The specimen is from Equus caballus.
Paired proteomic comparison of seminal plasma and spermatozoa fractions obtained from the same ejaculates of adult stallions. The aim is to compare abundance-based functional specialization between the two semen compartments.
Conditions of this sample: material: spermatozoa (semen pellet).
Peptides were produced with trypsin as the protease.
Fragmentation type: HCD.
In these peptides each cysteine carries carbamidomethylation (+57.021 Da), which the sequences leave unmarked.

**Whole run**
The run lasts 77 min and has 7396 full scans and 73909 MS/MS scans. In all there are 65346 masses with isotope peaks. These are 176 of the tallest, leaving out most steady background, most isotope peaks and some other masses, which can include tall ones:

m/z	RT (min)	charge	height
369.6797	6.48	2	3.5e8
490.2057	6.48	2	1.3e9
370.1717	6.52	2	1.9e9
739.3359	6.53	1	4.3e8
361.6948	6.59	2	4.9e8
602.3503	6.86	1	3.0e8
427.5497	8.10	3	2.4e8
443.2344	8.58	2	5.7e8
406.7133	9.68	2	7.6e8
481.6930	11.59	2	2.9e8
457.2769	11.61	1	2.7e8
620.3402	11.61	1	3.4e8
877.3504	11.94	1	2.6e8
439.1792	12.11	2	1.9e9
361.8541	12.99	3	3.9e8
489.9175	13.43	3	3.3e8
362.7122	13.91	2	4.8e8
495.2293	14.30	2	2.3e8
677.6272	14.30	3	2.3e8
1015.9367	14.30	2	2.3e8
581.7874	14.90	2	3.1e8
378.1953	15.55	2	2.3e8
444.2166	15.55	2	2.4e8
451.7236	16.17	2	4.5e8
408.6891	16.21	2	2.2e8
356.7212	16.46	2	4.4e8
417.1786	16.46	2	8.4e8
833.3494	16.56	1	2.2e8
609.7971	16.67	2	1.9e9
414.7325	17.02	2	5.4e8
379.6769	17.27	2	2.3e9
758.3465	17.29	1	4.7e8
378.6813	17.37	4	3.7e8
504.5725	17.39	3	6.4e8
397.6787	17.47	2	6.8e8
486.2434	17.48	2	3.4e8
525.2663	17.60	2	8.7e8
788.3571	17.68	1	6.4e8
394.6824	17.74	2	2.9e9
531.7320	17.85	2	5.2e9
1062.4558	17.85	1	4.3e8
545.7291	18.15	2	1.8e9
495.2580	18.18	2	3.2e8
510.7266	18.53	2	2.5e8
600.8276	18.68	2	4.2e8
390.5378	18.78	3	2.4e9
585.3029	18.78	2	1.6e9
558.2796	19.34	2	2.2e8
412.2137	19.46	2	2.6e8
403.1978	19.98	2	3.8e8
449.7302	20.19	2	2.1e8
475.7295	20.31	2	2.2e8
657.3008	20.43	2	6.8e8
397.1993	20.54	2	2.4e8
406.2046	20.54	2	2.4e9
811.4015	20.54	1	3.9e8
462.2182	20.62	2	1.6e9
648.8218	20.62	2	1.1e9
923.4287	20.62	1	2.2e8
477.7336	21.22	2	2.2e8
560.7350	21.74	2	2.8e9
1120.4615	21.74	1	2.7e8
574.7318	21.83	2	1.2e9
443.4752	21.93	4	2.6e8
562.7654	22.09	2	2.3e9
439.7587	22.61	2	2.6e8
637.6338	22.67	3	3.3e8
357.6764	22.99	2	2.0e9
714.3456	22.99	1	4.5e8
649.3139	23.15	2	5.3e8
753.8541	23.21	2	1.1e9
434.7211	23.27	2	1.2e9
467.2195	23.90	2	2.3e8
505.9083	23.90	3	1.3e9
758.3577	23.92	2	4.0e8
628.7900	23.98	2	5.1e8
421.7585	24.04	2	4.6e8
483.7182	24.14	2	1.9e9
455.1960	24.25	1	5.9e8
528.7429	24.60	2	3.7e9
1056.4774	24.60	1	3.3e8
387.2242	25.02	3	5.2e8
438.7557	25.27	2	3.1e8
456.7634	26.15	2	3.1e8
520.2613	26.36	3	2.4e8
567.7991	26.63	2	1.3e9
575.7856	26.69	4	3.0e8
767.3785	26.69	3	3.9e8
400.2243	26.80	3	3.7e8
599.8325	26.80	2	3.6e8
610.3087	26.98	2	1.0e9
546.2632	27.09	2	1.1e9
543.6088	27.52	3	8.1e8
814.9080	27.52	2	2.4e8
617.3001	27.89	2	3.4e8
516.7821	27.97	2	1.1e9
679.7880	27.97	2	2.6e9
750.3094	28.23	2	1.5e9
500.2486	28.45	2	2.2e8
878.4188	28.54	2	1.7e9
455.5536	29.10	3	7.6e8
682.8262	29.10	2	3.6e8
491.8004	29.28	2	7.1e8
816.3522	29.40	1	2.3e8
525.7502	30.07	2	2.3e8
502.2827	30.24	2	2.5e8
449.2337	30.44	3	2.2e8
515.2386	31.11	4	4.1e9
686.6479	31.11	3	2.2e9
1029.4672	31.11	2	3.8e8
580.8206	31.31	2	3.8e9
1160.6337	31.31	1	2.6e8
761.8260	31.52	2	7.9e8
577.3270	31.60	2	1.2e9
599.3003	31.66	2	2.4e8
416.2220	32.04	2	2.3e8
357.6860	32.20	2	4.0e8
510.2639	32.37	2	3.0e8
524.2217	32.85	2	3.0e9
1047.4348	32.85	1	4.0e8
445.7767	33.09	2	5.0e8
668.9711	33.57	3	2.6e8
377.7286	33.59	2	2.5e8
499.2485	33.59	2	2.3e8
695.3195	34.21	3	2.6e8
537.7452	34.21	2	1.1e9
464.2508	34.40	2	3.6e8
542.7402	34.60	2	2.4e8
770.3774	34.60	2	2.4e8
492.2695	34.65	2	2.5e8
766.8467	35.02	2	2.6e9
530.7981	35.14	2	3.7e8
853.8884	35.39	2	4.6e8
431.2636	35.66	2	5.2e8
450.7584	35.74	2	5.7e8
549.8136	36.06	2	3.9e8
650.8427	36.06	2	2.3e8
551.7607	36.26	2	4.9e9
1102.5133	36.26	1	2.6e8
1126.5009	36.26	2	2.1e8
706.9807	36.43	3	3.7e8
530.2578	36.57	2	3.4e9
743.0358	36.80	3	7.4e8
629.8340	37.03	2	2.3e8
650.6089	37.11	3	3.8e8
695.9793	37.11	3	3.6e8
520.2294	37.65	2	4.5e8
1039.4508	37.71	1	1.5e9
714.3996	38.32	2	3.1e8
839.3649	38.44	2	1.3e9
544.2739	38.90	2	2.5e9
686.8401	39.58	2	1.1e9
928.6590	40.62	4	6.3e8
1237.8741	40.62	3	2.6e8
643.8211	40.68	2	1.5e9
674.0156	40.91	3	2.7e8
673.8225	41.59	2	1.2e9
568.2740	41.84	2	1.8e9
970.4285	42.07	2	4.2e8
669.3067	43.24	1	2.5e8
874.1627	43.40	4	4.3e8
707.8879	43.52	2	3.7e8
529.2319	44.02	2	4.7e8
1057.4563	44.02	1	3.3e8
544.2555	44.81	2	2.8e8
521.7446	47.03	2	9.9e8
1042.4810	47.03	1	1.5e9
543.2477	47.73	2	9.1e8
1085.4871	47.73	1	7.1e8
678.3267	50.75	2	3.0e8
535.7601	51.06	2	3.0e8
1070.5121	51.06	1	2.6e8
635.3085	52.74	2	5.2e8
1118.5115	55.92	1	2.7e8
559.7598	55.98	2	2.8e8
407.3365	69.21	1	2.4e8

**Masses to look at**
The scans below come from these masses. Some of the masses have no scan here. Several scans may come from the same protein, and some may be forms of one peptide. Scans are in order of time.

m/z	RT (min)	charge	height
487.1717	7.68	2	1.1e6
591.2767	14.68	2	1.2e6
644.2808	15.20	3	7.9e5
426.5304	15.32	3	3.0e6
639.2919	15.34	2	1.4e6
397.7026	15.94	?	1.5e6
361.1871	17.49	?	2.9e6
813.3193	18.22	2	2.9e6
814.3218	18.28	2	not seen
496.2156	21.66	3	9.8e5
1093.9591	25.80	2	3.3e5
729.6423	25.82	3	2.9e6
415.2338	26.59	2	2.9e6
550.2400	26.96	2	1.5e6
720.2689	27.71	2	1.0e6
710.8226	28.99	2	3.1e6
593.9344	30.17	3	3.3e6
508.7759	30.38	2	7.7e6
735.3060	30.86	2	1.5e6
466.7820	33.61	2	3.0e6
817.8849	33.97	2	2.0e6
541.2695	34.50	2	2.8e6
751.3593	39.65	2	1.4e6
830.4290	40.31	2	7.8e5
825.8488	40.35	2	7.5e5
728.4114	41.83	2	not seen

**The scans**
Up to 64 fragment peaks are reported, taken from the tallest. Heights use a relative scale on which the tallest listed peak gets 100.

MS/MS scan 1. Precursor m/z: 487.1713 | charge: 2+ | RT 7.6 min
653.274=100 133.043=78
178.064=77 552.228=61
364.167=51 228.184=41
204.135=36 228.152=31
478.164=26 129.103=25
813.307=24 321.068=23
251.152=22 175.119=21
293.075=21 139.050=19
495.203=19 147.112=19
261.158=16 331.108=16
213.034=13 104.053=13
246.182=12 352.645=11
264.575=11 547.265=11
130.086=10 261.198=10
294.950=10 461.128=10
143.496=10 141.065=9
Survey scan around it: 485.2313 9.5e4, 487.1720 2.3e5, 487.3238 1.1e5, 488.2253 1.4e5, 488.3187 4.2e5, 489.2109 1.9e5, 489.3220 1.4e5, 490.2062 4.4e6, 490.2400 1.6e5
Peak labels:
147.112  y1 +K
204.135  y2 +G
364.167  y3 +C
495.203  y4 +M
552.228  y5 +G
653.274  y6 +T
813.307  y7 +C
321.068  b2 +CC
129.103  y1-18
130.086  y1-17
461.128  b4-18
133.043  a1
293.075  a2
478.164  precursor-18^2
104.053  immonium M
Interpretation: CCTGMCGK
Certainty: 0.99
Runners-up: n/a

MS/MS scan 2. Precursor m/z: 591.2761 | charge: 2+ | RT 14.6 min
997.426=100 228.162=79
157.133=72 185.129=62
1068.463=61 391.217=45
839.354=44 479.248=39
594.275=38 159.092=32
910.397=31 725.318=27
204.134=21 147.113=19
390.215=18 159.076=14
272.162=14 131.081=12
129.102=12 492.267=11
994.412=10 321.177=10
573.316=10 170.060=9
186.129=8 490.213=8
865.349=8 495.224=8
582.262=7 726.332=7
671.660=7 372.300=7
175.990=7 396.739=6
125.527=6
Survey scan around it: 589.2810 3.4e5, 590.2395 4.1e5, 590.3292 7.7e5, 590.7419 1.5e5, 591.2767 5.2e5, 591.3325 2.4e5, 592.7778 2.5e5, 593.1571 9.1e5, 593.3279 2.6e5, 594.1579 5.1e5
Peak labels:
147.113  y1 +K
321.177  y3 +SS
479.248  y5 +GT
594.275  y6 +D
725.318  y7 +M
839.354  y8 +N
910.397  y9 +A
997.426  y10 +S
1068.463  y11 +A
185.129  b2 +IA
272.162  b3 +S
129.102  y1-18
490.213  y10-18^2
157.133  a2
131.081  internal-AS-28
159.076  internal-AS
Interpretation: IASANMDGTSSK
Certainty: 0.99
Runners-up: n/a

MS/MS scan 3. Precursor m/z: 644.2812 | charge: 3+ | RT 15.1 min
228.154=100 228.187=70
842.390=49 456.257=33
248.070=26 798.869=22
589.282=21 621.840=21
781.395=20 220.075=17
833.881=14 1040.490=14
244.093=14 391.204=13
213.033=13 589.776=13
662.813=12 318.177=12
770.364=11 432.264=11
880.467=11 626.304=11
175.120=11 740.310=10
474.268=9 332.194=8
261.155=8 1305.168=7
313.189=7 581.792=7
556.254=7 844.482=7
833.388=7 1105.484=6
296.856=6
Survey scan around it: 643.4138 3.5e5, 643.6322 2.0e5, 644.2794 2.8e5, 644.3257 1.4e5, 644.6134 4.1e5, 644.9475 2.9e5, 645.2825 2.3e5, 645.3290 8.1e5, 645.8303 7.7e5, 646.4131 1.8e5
Peak labels:
175.120  y1 +R
456.257  y4 +PPS
781.395  y7 +HST
391.204  y7^2
880.467  y8 +V
1040.490  y9 +C
589.282  y10^2 +H
662.813  y11^2 +F
770.364  y13^2 +SQ
798.869  y14^2 +G
842.390  y15^2 +S
248.070  b2 +SC
833.388  y15-18^2
833.881  y15-17^2
220.075  a2
Interpretation: SCSGSQFHCVHSTPPSR
Certainty: 0.99
Runners-up: n/a

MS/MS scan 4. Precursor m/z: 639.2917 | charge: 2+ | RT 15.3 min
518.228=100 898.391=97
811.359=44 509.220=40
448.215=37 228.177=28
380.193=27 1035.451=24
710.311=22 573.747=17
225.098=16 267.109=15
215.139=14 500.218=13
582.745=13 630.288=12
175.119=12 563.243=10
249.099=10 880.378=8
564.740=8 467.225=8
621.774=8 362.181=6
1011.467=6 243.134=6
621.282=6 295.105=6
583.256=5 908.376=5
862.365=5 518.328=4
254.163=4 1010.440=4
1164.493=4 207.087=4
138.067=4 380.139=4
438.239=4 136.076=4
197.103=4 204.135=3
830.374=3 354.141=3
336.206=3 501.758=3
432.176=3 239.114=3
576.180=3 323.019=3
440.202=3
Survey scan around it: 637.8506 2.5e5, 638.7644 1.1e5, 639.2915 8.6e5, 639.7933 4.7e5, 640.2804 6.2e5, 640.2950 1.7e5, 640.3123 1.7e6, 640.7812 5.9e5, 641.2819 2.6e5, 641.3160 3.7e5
Peak labels:
175.119  y1 +R
448.215  y4 +GSE
563.243  y5 +D
710.311  y6 +F
811.359  y7 +T
898.391  y8 +S
1035.451  y9 +H
518.228  y9^2
1164.493  y10 +E
582.745  y10^2
243.134  b2 +IE
380.193  b3 +H
467.225  b4 +S
830.374  b7 +TFD
880.378  y8-18
509.220  y9-18^2
573.747  y10-18^2
362.181  b3-18
215.139  a2
630.288  precursor-18^2
197.103  internal-HS-28
207.087  internal-HS-18
225.098  internal-HS
239.114  internal-EH-28
249.099  internal-EH-18
267.109  internal-EH
354.141  internal-EHS
Interpretation: IEHSTFDGSER
Certainty: 0.99
Runners-up: n/a

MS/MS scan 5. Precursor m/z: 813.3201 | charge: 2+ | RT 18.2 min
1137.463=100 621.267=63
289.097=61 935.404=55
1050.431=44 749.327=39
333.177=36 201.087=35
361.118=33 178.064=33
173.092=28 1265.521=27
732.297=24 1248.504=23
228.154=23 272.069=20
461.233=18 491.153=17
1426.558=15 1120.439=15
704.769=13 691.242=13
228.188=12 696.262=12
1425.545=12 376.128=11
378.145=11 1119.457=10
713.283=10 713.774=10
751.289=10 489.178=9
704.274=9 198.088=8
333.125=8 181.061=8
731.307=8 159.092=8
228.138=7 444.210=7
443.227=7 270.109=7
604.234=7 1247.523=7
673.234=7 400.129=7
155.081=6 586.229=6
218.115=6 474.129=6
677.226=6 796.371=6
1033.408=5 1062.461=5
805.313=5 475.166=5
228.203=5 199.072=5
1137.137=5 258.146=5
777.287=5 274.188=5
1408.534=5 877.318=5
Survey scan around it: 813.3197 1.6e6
Peak labels:
333.177  y3 +GEK
461.233  y4 +Q
621.267  y5 +C
749.327  y6 +Q
935.404  y7 +W
1050.431  y8 +D
1137.463  y9 +S
1265.521  y10 +Q
1425.545  y11 +C
713.283  y11^2
201.087  b2 +AE
361.118  b3 +C
489.178  b4 +Q
691.242  b6 +SD
877.318  b7 +W
258.146  y2-18
443.227  y4-18
444.210  y4-17
604.234  y5-17
731.307  y6-18
732.297  y6-17
1033.408  y8-17
1119.457  y9-18
1120.439  y9-17
1247.523  y10-18
1248.504  y10-17
1408.534  y11-17
704.274  y11-18^2
704.769  y11-17^2
173.092  a2
333.125  a3
289.097  internal-CQ
376.128  internal-CQS
491.153  internal-CQSD
159.092  immonium W
1426.558  y11 iso1
Interpretation: AECQSDWQCQGEK
Certainty: 0.99
Runners-up: n/a

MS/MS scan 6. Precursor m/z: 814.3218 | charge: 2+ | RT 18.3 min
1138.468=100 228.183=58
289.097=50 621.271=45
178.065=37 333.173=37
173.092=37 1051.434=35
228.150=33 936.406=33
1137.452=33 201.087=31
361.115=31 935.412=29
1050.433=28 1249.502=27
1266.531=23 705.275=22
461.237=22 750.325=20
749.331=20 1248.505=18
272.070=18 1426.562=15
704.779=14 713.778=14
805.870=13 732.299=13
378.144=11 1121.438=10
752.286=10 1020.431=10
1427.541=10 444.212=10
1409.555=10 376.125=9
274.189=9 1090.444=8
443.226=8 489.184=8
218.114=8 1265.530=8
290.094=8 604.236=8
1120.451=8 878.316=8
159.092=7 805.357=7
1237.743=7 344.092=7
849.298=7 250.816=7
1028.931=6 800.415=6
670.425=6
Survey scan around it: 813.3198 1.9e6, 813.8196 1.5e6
Peak labels:
333.173  y3 +GEK
461.237  y4 +Q
621.271  y5 +C
749.331  y6 +Q
935.412  y7 +W
1050.433  y8 +D
1137.452  y9 +S
1265.530  y10 +Q
201.087  b2 +AE
361.115  b3 +C
489.184  b4 +Q
443.226  y4-18
444.212  y4-17
604.236  y5-17
732.299  y6-17
1120.451  y9-17
1248.505  y10-17
704.779  y11-17^2
173.092  a2
159.092  immonium W
705.275  y11-17^2 iso1
1051.434  y8 iso1
1249.502  y10-17 iso1
1266.531  y10 iso1
Interpretation: AECQSDWQCQGEK via the M+2 peak
Certainty: 0.99
Runners-up: n/a

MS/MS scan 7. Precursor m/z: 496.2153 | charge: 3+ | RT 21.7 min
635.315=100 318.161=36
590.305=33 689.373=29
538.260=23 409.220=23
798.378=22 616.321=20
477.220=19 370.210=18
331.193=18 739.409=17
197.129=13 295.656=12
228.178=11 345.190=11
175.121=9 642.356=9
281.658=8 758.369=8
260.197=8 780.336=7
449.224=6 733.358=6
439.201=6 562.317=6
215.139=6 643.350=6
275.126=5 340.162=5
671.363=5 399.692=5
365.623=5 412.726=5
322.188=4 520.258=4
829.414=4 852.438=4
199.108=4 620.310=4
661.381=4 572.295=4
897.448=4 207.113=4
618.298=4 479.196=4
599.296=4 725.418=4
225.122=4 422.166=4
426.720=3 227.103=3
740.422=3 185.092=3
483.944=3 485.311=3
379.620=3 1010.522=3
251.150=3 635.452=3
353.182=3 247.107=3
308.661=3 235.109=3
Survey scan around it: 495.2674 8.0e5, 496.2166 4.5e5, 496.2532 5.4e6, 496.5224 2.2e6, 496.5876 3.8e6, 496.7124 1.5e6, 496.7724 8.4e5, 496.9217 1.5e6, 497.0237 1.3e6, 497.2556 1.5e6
Peak labels:
175.121  y1 +R
616.321  y5
308.661  y5^2
379.620  b6^2
599.296  y5-17
Interpretation: CENGHCIPASWR
Certainty: 0.90
Runners-up: n/a
Another precursor seems to contribute: TTHHLVYPESFR (3+, m/z 496.25): y2 322.188, b3 340.162, y3 409.220, b4 477.220, y4 538.260, b5 590.305, y5 635.315, b6 689.373, y6 798.378, b7 852.438, y7 897.448

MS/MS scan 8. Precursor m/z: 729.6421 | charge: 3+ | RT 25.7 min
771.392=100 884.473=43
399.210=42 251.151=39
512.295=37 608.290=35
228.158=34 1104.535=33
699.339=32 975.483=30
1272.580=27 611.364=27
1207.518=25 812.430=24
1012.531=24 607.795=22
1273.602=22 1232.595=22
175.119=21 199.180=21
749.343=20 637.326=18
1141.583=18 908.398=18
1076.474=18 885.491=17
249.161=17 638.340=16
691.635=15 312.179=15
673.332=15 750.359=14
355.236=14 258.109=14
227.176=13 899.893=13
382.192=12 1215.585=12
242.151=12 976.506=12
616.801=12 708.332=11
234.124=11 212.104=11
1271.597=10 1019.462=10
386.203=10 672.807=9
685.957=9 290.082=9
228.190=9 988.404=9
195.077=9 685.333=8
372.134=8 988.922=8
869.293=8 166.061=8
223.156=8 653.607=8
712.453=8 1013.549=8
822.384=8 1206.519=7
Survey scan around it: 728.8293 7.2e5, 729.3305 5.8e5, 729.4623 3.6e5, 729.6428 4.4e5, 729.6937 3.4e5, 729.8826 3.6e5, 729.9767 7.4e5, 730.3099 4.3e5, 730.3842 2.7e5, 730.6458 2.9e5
Peak labels:
175.119  y1 +R
312.179  y2 +H
399.210  y3 +S
512.295  y4 +L
611.364  y5 +V
771.392  y6 +C
386.203  y6^2
884.473  y7 +I
1012.531  y8 +Q
1141.583  y9 +E
708.332  y12^2 +GGC
822.384  y14^2 +NN
908.398  y16^2 +GD
988.404  y17^2 +C
212.104  b2 +NP
372.134  b3 +C
899.893  y16-17^2
195.077  b2-17
869.293  b9-17
Interpretation: NPCGDNNGGCEQICVLSHR
Certainty: 0.99
Runners-up: n/a

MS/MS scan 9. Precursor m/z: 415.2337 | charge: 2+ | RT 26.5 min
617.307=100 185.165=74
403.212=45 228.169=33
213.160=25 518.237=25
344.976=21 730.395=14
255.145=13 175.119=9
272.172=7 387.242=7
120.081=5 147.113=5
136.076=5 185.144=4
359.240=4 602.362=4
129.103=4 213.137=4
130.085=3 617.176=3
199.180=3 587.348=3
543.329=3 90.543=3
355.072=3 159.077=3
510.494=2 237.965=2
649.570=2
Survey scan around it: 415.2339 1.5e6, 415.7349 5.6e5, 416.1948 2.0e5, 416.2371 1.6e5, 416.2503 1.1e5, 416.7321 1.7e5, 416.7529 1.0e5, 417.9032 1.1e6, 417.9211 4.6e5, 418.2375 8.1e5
Peak labels:
175.119  y1 +R
272.172  y2 +P
403.212  y3 +M
518.237  y4 +D
617.307  y5 +V
730.395  y6 +I
213.160  b2 +VI
255.145  y2-17
185.165  a2
Interpretation: VIVDMPR
Certainty: 0.99
Runners-up: n/a

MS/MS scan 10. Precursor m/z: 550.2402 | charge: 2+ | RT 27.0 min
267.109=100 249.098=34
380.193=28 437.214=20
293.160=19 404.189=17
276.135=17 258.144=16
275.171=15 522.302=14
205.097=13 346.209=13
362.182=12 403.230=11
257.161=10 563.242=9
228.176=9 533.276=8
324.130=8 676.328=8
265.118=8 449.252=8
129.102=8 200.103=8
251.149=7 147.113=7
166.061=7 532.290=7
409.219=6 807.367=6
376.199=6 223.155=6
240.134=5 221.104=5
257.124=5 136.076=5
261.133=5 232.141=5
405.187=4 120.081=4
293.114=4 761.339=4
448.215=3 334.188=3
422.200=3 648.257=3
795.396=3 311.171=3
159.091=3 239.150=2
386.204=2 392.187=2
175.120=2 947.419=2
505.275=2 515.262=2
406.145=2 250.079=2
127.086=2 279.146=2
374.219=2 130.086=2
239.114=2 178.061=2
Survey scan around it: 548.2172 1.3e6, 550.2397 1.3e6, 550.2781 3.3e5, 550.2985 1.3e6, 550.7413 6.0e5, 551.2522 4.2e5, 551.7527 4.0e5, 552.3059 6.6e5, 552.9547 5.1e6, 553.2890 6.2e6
Peak labels:
175.120  y1 +R
232.141  y2 +G
448.215  y4 +TD
563.242  y5 +D
676.328  y6 +L
807.367  y7 +M
404.189  y7^2
293.114  b2 +EY
406.145  b3-18
265.118  a2
136.076  immonium Y
Interpretation: EYMLDTDGR
Certainty: 0.90
Runners-up: n/a

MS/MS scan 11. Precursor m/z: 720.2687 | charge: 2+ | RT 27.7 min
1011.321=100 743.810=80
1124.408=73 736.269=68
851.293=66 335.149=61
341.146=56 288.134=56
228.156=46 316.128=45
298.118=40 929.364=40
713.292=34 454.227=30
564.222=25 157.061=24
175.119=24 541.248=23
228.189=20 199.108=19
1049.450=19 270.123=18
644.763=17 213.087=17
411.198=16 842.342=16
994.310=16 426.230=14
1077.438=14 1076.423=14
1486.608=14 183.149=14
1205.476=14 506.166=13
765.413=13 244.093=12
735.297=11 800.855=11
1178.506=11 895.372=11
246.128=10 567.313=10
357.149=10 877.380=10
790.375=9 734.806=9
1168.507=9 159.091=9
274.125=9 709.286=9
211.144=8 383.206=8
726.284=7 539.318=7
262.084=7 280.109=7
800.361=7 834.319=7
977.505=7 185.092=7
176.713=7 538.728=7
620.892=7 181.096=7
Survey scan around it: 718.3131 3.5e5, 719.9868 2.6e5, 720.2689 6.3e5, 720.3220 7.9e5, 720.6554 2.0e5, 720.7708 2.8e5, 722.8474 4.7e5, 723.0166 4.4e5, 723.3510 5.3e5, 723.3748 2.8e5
Peak labels:
175.119  y1 +R
335.149  y2 +C
564.222  y4 +ND
736.269  y6 +GD
851.293  y7 +D
1011.321  y8 +C
506.166  y8^2
1124.408  y9 +L
316.128  b2 +EW
298.118  b2-18
411.198  b3-18
288.134  a2
159.091  immonium W
Interpretation: EWLCDGDNDCR
Certainty: 0.99
Runners-up: n/a

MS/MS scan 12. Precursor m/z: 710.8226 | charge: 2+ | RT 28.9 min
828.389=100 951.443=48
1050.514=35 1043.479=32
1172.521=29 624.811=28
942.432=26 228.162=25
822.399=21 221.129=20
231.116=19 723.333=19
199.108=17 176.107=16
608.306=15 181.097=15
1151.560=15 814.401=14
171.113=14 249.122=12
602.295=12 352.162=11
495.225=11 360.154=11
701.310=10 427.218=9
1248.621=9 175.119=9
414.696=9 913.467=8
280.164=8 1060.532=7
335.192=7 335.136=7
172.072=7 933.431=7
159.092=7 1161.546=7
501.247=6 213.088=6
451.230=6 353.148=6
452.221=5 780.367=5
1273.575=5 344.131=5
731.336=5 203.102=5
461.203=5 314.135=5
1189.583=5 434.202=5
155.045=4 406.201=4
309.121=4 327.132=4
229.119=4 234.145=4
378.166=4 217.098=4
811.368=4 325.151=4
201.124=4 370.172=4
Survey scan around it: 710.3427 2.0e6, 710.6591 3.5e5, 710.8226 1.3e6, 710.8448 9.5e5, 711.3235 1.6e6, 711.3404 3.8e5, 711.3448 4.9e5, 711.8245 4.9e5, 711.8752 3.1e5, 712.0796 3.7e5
Peak labels:
175.119  y1 +R
501.247  y3 +YY
602.295  y4 +T
731.336  y5 +E
828.389  y6 +P
414.696  y6^2
942.432  y7 +N
1043.479  y8 +T
1172.521  y9 +E
1273.575  y10 +T
249.122  b2 +FT
378.166  b3 +E
811.368  y6-17
231.116  b2-18
360.154  b3-18
461.203  b4-18
221.129  a2
Interpretation: FTETNPETYYR
Certainty: 0.99
Runners-up: n/a
Another precursor seems to contribute: GNPTVEVDLCTSK (2+, m/z 710.34): b2 172.072, y2 234.145, y3 335.192, b4 370.172, y4 495.225, y5 608.306, y6 723.333, y7 822.399, y8 951.443, y9 1050.514, y10 1151.560, y11 1248.621

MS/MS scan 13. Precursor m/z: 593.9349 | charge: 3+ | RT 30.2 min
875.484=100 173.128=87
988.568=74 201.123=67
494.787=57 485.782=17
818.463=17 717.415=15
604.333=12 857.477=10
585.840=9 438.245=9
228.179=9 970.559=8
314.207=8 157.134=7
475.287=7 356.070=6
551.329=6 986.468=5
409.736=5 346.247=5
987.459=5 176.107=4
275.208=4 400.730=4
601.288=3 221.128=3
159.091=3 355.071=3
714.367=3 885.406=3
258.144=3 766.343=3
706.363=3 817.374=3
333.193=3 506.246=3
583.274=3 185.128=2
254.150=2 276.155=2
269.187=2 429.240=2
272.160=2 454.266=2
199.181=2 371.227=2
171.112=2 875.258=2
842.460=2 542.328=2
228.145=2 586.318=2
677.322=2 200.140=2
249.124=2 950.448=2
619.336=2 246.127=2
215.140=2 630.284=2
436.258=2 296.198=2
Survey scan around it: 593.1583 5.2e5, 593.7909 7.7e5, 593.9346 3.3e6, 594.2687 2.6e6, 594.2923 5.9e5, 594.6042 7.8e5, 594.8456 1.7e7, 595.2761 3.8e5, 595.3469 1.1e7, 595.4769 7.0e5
Peak labels:
333.193  y2 +WK
677.322  y5 +SEQ
950.448  y7 +CI
766.343  y12^2
249.124  b2 +FT
221.128  a2
159.091  immonium W
Interpretation: FTCLNGHCISEQWK
Certainty: 0.90
Runners-up: n/a
Another precursor seems to contribute: SLLGTLEEAKK (2+, m/z 594.85): b2 201.123, y2 275.208, b3 314.207, y3 346.247, b4 371.227, y4 475.287, y5 604.333, y6 717.415, y7 818.463, y8 875.484, y9 988.568

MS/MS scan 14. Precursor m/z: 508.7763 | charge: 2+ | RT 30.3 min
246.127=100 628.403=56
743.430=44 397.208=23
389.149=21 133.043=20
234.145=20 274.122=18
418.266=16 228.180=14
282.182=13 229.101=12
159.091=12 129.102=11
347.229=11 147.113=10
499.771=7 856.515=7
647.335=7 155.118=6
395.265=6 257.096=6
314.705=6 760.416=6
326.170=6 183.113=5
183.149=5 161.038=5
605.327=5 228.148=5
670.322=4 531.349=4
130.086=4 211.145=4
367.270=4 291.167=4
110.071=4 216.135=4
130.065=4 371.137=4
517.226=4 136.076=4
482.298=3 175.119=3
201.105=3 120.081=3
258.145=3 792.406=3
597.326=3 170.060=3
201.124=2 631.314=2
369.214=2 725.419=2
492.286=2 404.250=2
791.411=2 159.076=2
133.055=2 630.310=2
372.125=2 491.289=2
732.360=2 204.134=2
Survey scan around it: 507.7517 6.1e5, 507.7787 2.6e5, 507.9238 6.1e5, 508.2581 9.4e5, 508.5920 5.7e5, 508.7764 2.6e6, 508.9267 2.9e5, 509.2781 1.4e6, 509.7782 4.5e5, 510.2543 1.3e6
Peak labels:
147.113  y1 +K
234.145  y2 +S
347.229  y3 +I
418.266  y4 +A
531.349  y5 +I
628.403  y6 +P
314.705  y6^2
743.430  y7 +D
856.515  y8 +L
274.122  b2 +CL
389.149  b3 +D
670.322  b6 +PIA
129.102  y1-18
130.086  y1-17
216.135  y2-18
201.124  y4-17^2
725.419  y7-18
371.137  b3-18
133.043  a1
246.127  a2
499.771  precursor-18^2
183.149  internal-PI-28
211.145  internal-PI
282.182  internal-PIA
326.170  internal-LDP
395.265  internal-PIAI
397.208  internal-DPIA
482.298  internal-PIAIS
Interpretation: CLDPIAISK
Certainty: 0.99
Runners-up: n/a

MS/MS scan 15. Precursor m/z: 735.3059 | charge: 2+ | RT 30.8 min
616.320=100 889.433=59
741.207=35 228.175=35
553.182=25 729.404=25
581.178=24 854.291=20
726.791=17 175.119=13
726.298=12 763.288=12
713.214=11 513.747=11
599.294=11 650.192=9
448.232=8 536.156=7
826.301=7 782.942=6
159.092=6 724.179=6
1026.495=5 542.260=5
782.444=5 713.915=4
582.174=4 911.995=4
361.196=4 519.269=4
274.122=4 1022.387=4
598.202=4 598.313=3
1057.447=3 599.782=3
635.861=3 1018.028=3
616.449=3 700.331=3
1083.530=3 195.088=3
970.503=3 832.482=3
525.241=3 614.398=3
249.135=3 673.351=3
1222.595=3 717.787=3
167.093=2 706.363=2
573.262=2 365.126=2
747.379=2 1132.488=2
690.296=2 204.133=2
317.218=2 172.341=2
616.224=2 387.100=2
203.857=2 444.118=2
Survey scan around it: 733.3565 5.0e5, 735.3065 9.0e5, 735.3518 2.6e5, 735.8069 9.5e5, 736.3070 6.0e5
Peak labels:
175.119  y1 +R
361.196  y2 +W
448.232  y3 +S
519.269  y4 +A
616.320  y5 +P
729.404  y6 +I
889.433  y7 +C
1026.495  y8 +H
513.747  y8^2
1083.530  y9 +G
542.260  y9^2
387.100  b3 +CEN[-17.0265]
444.118  b4 +G
581.178  b5 +H
741.207  b6 +C
854.291  b7 +I
1022.387  b9 +PA
598.313  y5-18
599.294  y5-17
724.179  b6-17
553.182  a5
713.214  a6
826.301  a7
726.298  precursor-18^2
726.791  precursor-17^2
167.093  internal-GH-28
195.088  internal-GH
274.122  internal-CI
159.092  immonium W
Interpretation: CEN[-17.0265]GHCIPASWR
Certainty: 0.75
Runners-up: anything else, 0.25

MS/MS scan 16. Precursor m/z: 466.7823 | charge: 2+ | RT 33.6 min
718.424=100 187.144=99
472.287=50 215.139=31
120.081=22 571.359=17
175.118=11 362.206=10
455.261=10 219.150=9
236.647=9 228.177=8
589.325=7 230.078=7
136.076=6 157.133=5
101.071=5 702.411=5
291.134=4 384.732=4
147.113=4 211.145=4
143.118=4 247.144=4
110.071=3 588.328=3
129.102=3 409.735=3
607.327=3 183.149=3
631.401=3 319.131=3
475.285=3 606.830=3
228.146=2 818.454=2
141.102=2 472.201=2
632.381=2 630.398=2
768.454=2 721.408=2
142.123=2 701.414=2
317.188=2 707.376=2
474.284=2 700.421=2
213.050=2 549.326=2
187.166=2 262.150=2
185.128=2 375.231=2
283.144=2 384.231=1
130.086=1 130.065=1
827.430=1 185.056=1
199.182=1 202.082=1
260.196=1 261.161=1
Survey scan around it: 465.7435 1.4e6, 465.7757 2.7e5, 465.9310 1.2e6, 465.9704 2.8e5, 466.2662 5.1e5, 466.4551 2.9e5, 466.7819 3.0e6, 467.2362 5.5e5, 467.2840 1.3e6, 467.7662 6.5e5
Peak labels:
175.118  y1 +R
262.150  y2 +S
375.231  y3 +L
472.287  y4 +P
236.647  y4^2
571.359  y5 +V
718.424  y6 +F
215.139  b2 +TI
362.206  b3 +F
455.261  y4-17
700.421  y6-18
187.144  a2
183.149  internal-PL-28
211.145  internal-PL
219.150  internal-FV-28
247.144  internal-FV
261.161  internal-IF
120.081  immonium F
Interpretation: TIFVPLSR
Certainty: 0.99
Runners-up: n/a

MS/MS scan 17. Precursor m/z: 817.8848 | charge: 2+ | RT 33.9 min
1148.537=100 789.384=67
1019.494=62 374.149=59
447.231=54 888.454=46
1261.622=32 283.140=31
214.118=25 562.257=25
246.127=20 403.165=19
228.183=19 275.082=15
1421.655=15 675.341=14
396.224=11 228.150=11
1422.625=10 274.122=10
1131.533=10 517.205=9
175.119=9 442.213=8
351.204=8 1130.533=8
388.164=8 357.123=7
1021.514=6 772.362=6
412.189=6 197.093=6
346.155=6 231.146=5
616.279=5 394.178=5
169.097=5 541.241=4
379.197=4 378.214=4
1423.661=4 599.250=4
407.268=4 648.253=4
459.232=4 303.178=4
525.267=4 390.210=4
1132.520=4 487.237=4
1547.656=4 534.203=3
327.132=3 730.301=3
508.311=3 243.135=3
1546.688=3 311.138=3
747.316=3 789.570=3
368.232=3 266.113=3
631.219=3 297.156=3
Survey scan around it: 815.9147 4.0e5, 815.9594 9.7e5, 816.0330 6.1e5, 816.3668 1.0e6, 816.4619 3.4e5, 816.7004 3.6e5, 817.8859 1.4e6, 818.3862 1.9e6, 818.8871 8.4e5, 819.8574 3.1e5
Peak labels:
175.119  y1 +R
303.178  y2 +Q
390.210  y3 +S
447.231  y4 +G
562.257  y5 +D
675.341  y6 +L
789.384  y7 +N
888.454  y8 +V
1019.494  y9 +M
1148.537  y10 +E
1261.622  y11 +I
1421.655  y12 +C
214.118  b2 +VN
374.149  b3 +C
487.237  b4 +I
616.279  b5 +E
747.316  b6 +M
772.362  y7-17
1130.533  y10-18
197.093  b2-17
357.123  b3-17
599.250  b5-17
346.155  a3
243.135  internal-IE
246.127  internal-CI-28
274.122  internal-CI
275.082  internal-NC
388.164  internal-NCI
403.165  internal-CIE
517.205  internal-NCIE
534.203  internal-CIEM
1131.533  y10-18 iso1
Interpretation: VNCIEMVNLDGSQR
Certainty: 0.99
Runners-up: n/a

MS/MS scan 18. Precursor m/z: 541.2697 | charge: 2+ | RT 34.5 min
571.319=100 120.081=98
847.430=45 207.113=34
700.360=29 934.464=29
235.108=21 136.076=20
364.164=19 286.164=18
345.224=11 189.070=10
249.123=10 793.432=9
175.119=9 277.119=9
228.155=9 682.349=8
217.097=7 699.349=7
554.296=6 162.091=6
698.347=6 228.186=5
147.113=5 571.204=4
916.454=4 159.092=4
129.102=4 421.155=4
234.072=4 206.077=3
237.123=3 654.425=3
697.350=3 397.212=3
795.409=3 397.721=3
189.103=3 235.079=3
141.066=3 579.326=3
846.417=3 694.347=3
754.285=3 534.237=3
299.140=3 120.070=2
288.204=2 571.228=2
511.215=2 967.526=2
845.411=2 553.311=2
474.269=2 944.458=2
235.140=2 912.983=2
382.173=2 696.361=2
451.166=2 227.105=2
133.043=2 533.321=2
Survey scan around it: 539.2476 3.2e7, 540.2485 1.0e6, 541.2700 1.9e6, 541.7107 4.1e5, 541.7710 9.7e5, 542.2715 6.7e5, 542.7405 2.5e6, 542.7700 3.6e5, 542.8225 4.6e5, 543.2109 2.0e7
Peak labels:
175.119  y1 +R
288.204  y2 +I
345.224  y3 +G
474.269  y4 +E
571.319  y5 +P
286.164  y5^2
700.360  y6 +E
847.430  y7 +F
934.464  y8 +S
235.108  b2 +FS
382.173  b3 +F
511.215  b4 +E
553.311  y5-18
554.296  y5-17
682.349  y6-18
916.454  y8-18
217.097  b2-18
364.164  b3-18
207.113  a2
227.105  internal-EP
249.123  internal-FE-28
277.119  internal-FE
120.081  immonium F
Interpretation: FSFEPEGIR
Certainty: 0.99
Runners-up: n/a

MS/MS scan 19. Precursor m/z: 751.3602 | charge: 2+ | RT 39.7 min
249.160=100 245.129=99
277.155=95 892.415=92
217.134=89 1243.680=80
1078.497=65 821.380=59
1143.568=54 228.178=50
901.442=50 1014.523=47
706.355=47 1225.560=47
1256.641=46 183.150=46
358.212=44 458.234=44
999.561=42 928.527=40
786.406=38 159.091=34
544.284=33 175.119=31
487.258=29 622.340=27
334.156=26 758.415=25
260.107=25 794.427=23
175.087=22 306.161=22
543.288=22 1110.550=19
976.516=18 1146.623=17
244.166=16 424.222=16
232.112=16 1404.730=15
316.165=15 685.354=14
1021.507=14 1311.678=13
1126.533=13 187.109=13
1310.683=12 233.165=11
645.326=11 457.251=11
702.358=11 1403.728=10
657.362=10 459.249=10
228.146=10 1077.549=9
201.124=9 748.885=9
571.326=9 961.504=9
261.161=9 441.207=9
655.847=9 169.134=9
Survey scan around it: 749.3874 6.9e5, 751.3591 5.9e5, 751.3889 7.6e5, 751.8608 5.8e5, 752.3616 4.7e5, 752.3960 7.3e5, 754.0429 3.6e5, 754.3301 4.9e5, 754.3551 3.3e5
Peak labels:
244.166  y2 +PK
358.212  y3 +N
543.288  y5 +GQ
706.355  y6 +Y
821.380  y7 +D
892.415  y8 +A
1078.497  y9 +W
1225.560  y10 +F
277.155  b2 +YL
424.222  b3 +F
249.160  a2
159.091  immonium W
Interpretation: YLFWADYGQNPK
Certainty: 0.99
Runners-up: n/a

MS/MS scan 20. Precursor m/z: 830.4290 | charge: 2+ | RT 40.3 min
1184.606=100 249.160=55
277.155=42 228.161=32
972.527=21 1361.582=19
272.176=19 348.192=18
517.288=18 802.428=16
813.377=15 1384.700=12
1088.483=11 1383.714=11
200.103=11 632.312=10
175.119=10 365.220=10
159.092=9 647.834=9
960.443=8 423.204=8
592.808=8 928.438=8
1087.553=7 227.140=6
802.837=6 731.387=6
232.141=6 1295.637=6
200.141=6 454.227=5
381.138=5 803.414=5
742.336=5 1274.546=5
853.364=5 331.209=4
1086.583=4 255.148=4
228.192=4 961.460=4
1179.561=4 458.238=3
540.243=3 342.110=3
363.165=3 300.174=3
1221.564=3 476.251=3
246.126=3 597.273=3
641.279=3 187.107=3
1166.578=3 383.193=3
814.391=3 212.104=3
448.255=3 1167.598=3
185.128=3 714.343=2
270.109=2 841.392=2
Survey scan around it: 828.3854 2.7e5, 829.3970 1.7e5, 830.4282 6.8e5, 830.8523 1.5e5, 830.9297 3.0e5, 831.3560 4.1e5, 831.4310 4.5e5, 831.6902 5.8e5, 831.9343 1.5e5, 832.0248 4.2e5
Peak labels:
175.119  y1 +R
232.141  y2 +G
331.209  y3 +V
517.288  y4 +W
632.312  y5 +D
731.387  y6 +V
802.428  y7 +A
972.527  y9 +GL
1087.553  y10 +D
1184.606  y11 +P
592.808  y11^2
1383.714  y13 +AQ
277.155  b2 +YI
348.192  b3 +A
476.251  b4 +Q
1295.637  y12-17
647.834  y12-18^2
458.238  b4-18
249.160  a2
448.255  a4
185.128  internal-IA
200.103  internal-AQ
270.109  internal-PDG
383.193  internal-PDGL
454.227  internal-PDGLA
159.092  immonium W
Interpretation: YIAQPDGLAVDWVGR
Certainty: 0.99
Runners-up: n/a

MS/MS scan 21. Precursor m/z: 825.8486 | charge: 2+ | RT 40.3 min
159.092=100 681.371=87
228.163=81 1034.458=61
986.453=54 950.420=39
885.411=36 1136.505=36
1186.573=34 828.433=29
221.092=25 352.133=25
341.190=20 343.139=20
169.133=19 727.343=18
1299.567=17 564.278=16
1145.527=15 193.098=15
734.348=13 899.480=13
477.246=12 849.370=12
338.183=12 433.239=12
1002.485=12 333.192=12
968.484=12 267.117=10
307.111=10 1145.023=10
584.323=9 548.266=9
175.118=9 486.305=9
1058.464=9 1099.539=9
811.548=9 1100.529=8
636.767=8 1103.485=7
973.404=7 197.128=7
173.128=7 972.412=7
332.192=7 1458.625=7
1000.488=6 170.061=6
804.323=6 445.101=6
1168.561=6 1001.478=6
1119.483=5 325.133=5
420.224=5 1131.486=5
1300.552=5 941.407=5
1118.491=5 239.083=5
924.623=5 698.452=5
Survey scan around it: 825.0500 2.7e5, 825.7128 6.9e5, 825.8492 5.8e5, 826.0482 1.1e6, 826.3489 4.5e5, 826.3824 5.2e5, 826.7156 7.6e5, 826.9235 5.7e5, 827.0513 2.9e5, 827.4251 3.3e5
Peak labels:
332.192  y3 +NAK
433.239  y4 +T
548.266  y5 +D
734.348  y6 +W
849.370  y7 +D
950.420  y8 +T
1136.505  y9 +W
1299.567  y10 +Y
221.092  b2 +GY
352.133  b3 +M
1118.491  y9-18
1119.483  y9-17
193.098  a2
159.092  immonium W
Interpretation: GYMYWTDWDTNAK
Certainty: 0.99
Runners-up: n/a

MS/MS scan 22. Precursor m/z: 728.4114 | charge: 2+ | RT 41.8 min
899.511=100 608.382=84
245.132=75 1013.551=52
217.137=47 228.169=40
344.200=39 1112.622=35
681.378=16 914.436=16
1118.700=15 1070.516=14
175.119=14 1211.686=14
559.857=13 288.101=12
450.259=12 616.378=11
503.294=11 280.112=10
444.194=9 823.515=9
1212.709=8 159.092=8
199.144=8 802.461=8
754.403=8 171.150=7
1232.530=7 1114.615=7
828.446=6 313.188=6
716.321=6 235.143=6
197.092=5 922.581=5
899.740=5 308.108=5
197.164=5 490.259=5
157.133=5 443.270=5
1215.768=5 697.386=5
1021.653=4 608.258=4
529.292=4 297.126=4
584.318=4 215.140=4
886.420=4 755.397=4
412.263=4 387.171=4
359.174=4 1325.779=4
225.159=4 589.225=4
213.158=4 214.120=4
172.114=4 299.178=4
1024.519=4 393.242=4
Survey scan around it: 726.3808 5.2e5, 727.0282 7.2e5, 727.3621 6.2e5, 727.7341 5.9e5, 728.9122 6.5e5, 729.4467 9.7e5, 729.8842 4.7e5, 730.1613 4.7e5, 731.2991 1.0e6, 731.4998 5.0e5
Peak labels:
175.119  y1 +R
503.294  y4 +TQV
616.378  y5 +L
802.461  y6 +W
899.511  y7 +P
450.259  y7^2
1013.551  y8 +N
1112.622  y9 +V
1211.686  y10 +V
245.132  b2 +ML
344.200  b3 +V
443.270  b4 +V
217.137  a2
171.150  internal-VV-28
199.144  internal-VV
213.158  internal-LV
214.120  internal-VN
215.140  internal-LT
313.188  internal-VVN
159.092  immonium W
Interpretation: MLVVNPWLTQVR
Certainty: 0.99
Runners-up: n/a

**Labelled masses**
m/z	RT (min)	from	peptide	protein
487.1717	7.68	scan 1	CCTGMCGK	SLPI
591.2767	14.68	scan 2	IASANMDGTSSK	LRP2
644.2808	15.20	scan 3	SCSGSQFHCVHSTPPSR	LRP2
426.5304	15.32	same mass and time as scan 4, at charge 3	IEHSTFDGSER	LRP2
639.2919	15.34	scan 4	IEHSTFDGSER	LRP2
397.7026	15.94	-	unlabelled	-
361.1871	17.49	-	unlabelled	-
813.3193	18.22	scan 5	AECQSDWQCQGEK	SLPI
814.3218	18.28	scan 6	AECQSDWQCQGEK via the M+2 peak	SLPI
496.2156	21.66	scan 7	CENGHCIPASWR	LRP2
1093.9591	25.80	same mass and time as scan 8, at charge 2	NPCGDNNGGCEQICVLSHR	LRP2
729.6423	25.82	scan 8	NPCGDNNGGCEQICVLSHR	LRP2
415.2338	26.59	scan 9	VIVDMPR	LRP2
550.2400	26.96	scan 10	EYMLDTDGR	LRP2
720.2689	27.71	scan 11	EWLCDGDNDCR	LRP2
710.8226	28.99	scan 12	FTETNPETYYR	LRP2
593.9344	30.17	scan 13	FTCLNGHCISEQWK	LRP2
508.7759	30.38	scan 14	CLDPIAISK	SLPI
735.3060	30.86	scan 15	CEN[-17.0265]GHCIPASWR (uncertain)	LRP2, if the peptide is right
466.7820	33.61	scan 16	TIFVPLSR	LRP2
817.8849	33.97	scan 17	VNCIEMVNLDGSQR	LRP2
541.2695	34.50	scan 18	FSFEPEGIR	LRP2
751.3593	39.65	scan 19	YLFWADYGQNPK	LRP2
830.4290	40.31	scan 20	YIAQPDGLAVDWVGR	LRP2
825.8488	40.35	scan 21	GYMYWTDWDTNAK	LRP2
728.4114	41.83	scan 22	MLVVNPWLTQVR	LRP2

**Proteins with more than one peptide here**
- Scans 1, 5, 6 and 14: 3 peptides of Secretory leukocyte peptidase inhibitor (SLPI, A0A3Q2HSY2). These scans cover residues 48-60, 71-79 and 116-123 of its 172 residues.
- Scans 2, 3, 4, 7, 8, 9, 10, 11, 12, 13, 16, 17, 18, 19, 20, 21 and 22: 17 peptides of Low-density lipoprotein receptor-related protein 2 (LRP2, F6ZGI6). These scans cover residues 41-52, 493-506, 635-645, 666-684, 899-909, 1293-1303, 1424-1432, 1818-1825, 1906-1917, 2193-2199, 2209-2220, 2525-2537, 2639-2647, 2711-2724, 2953-2969, 4146-4160 and 4314-4325 of its 4662 residues. Scan 15 may belong here too.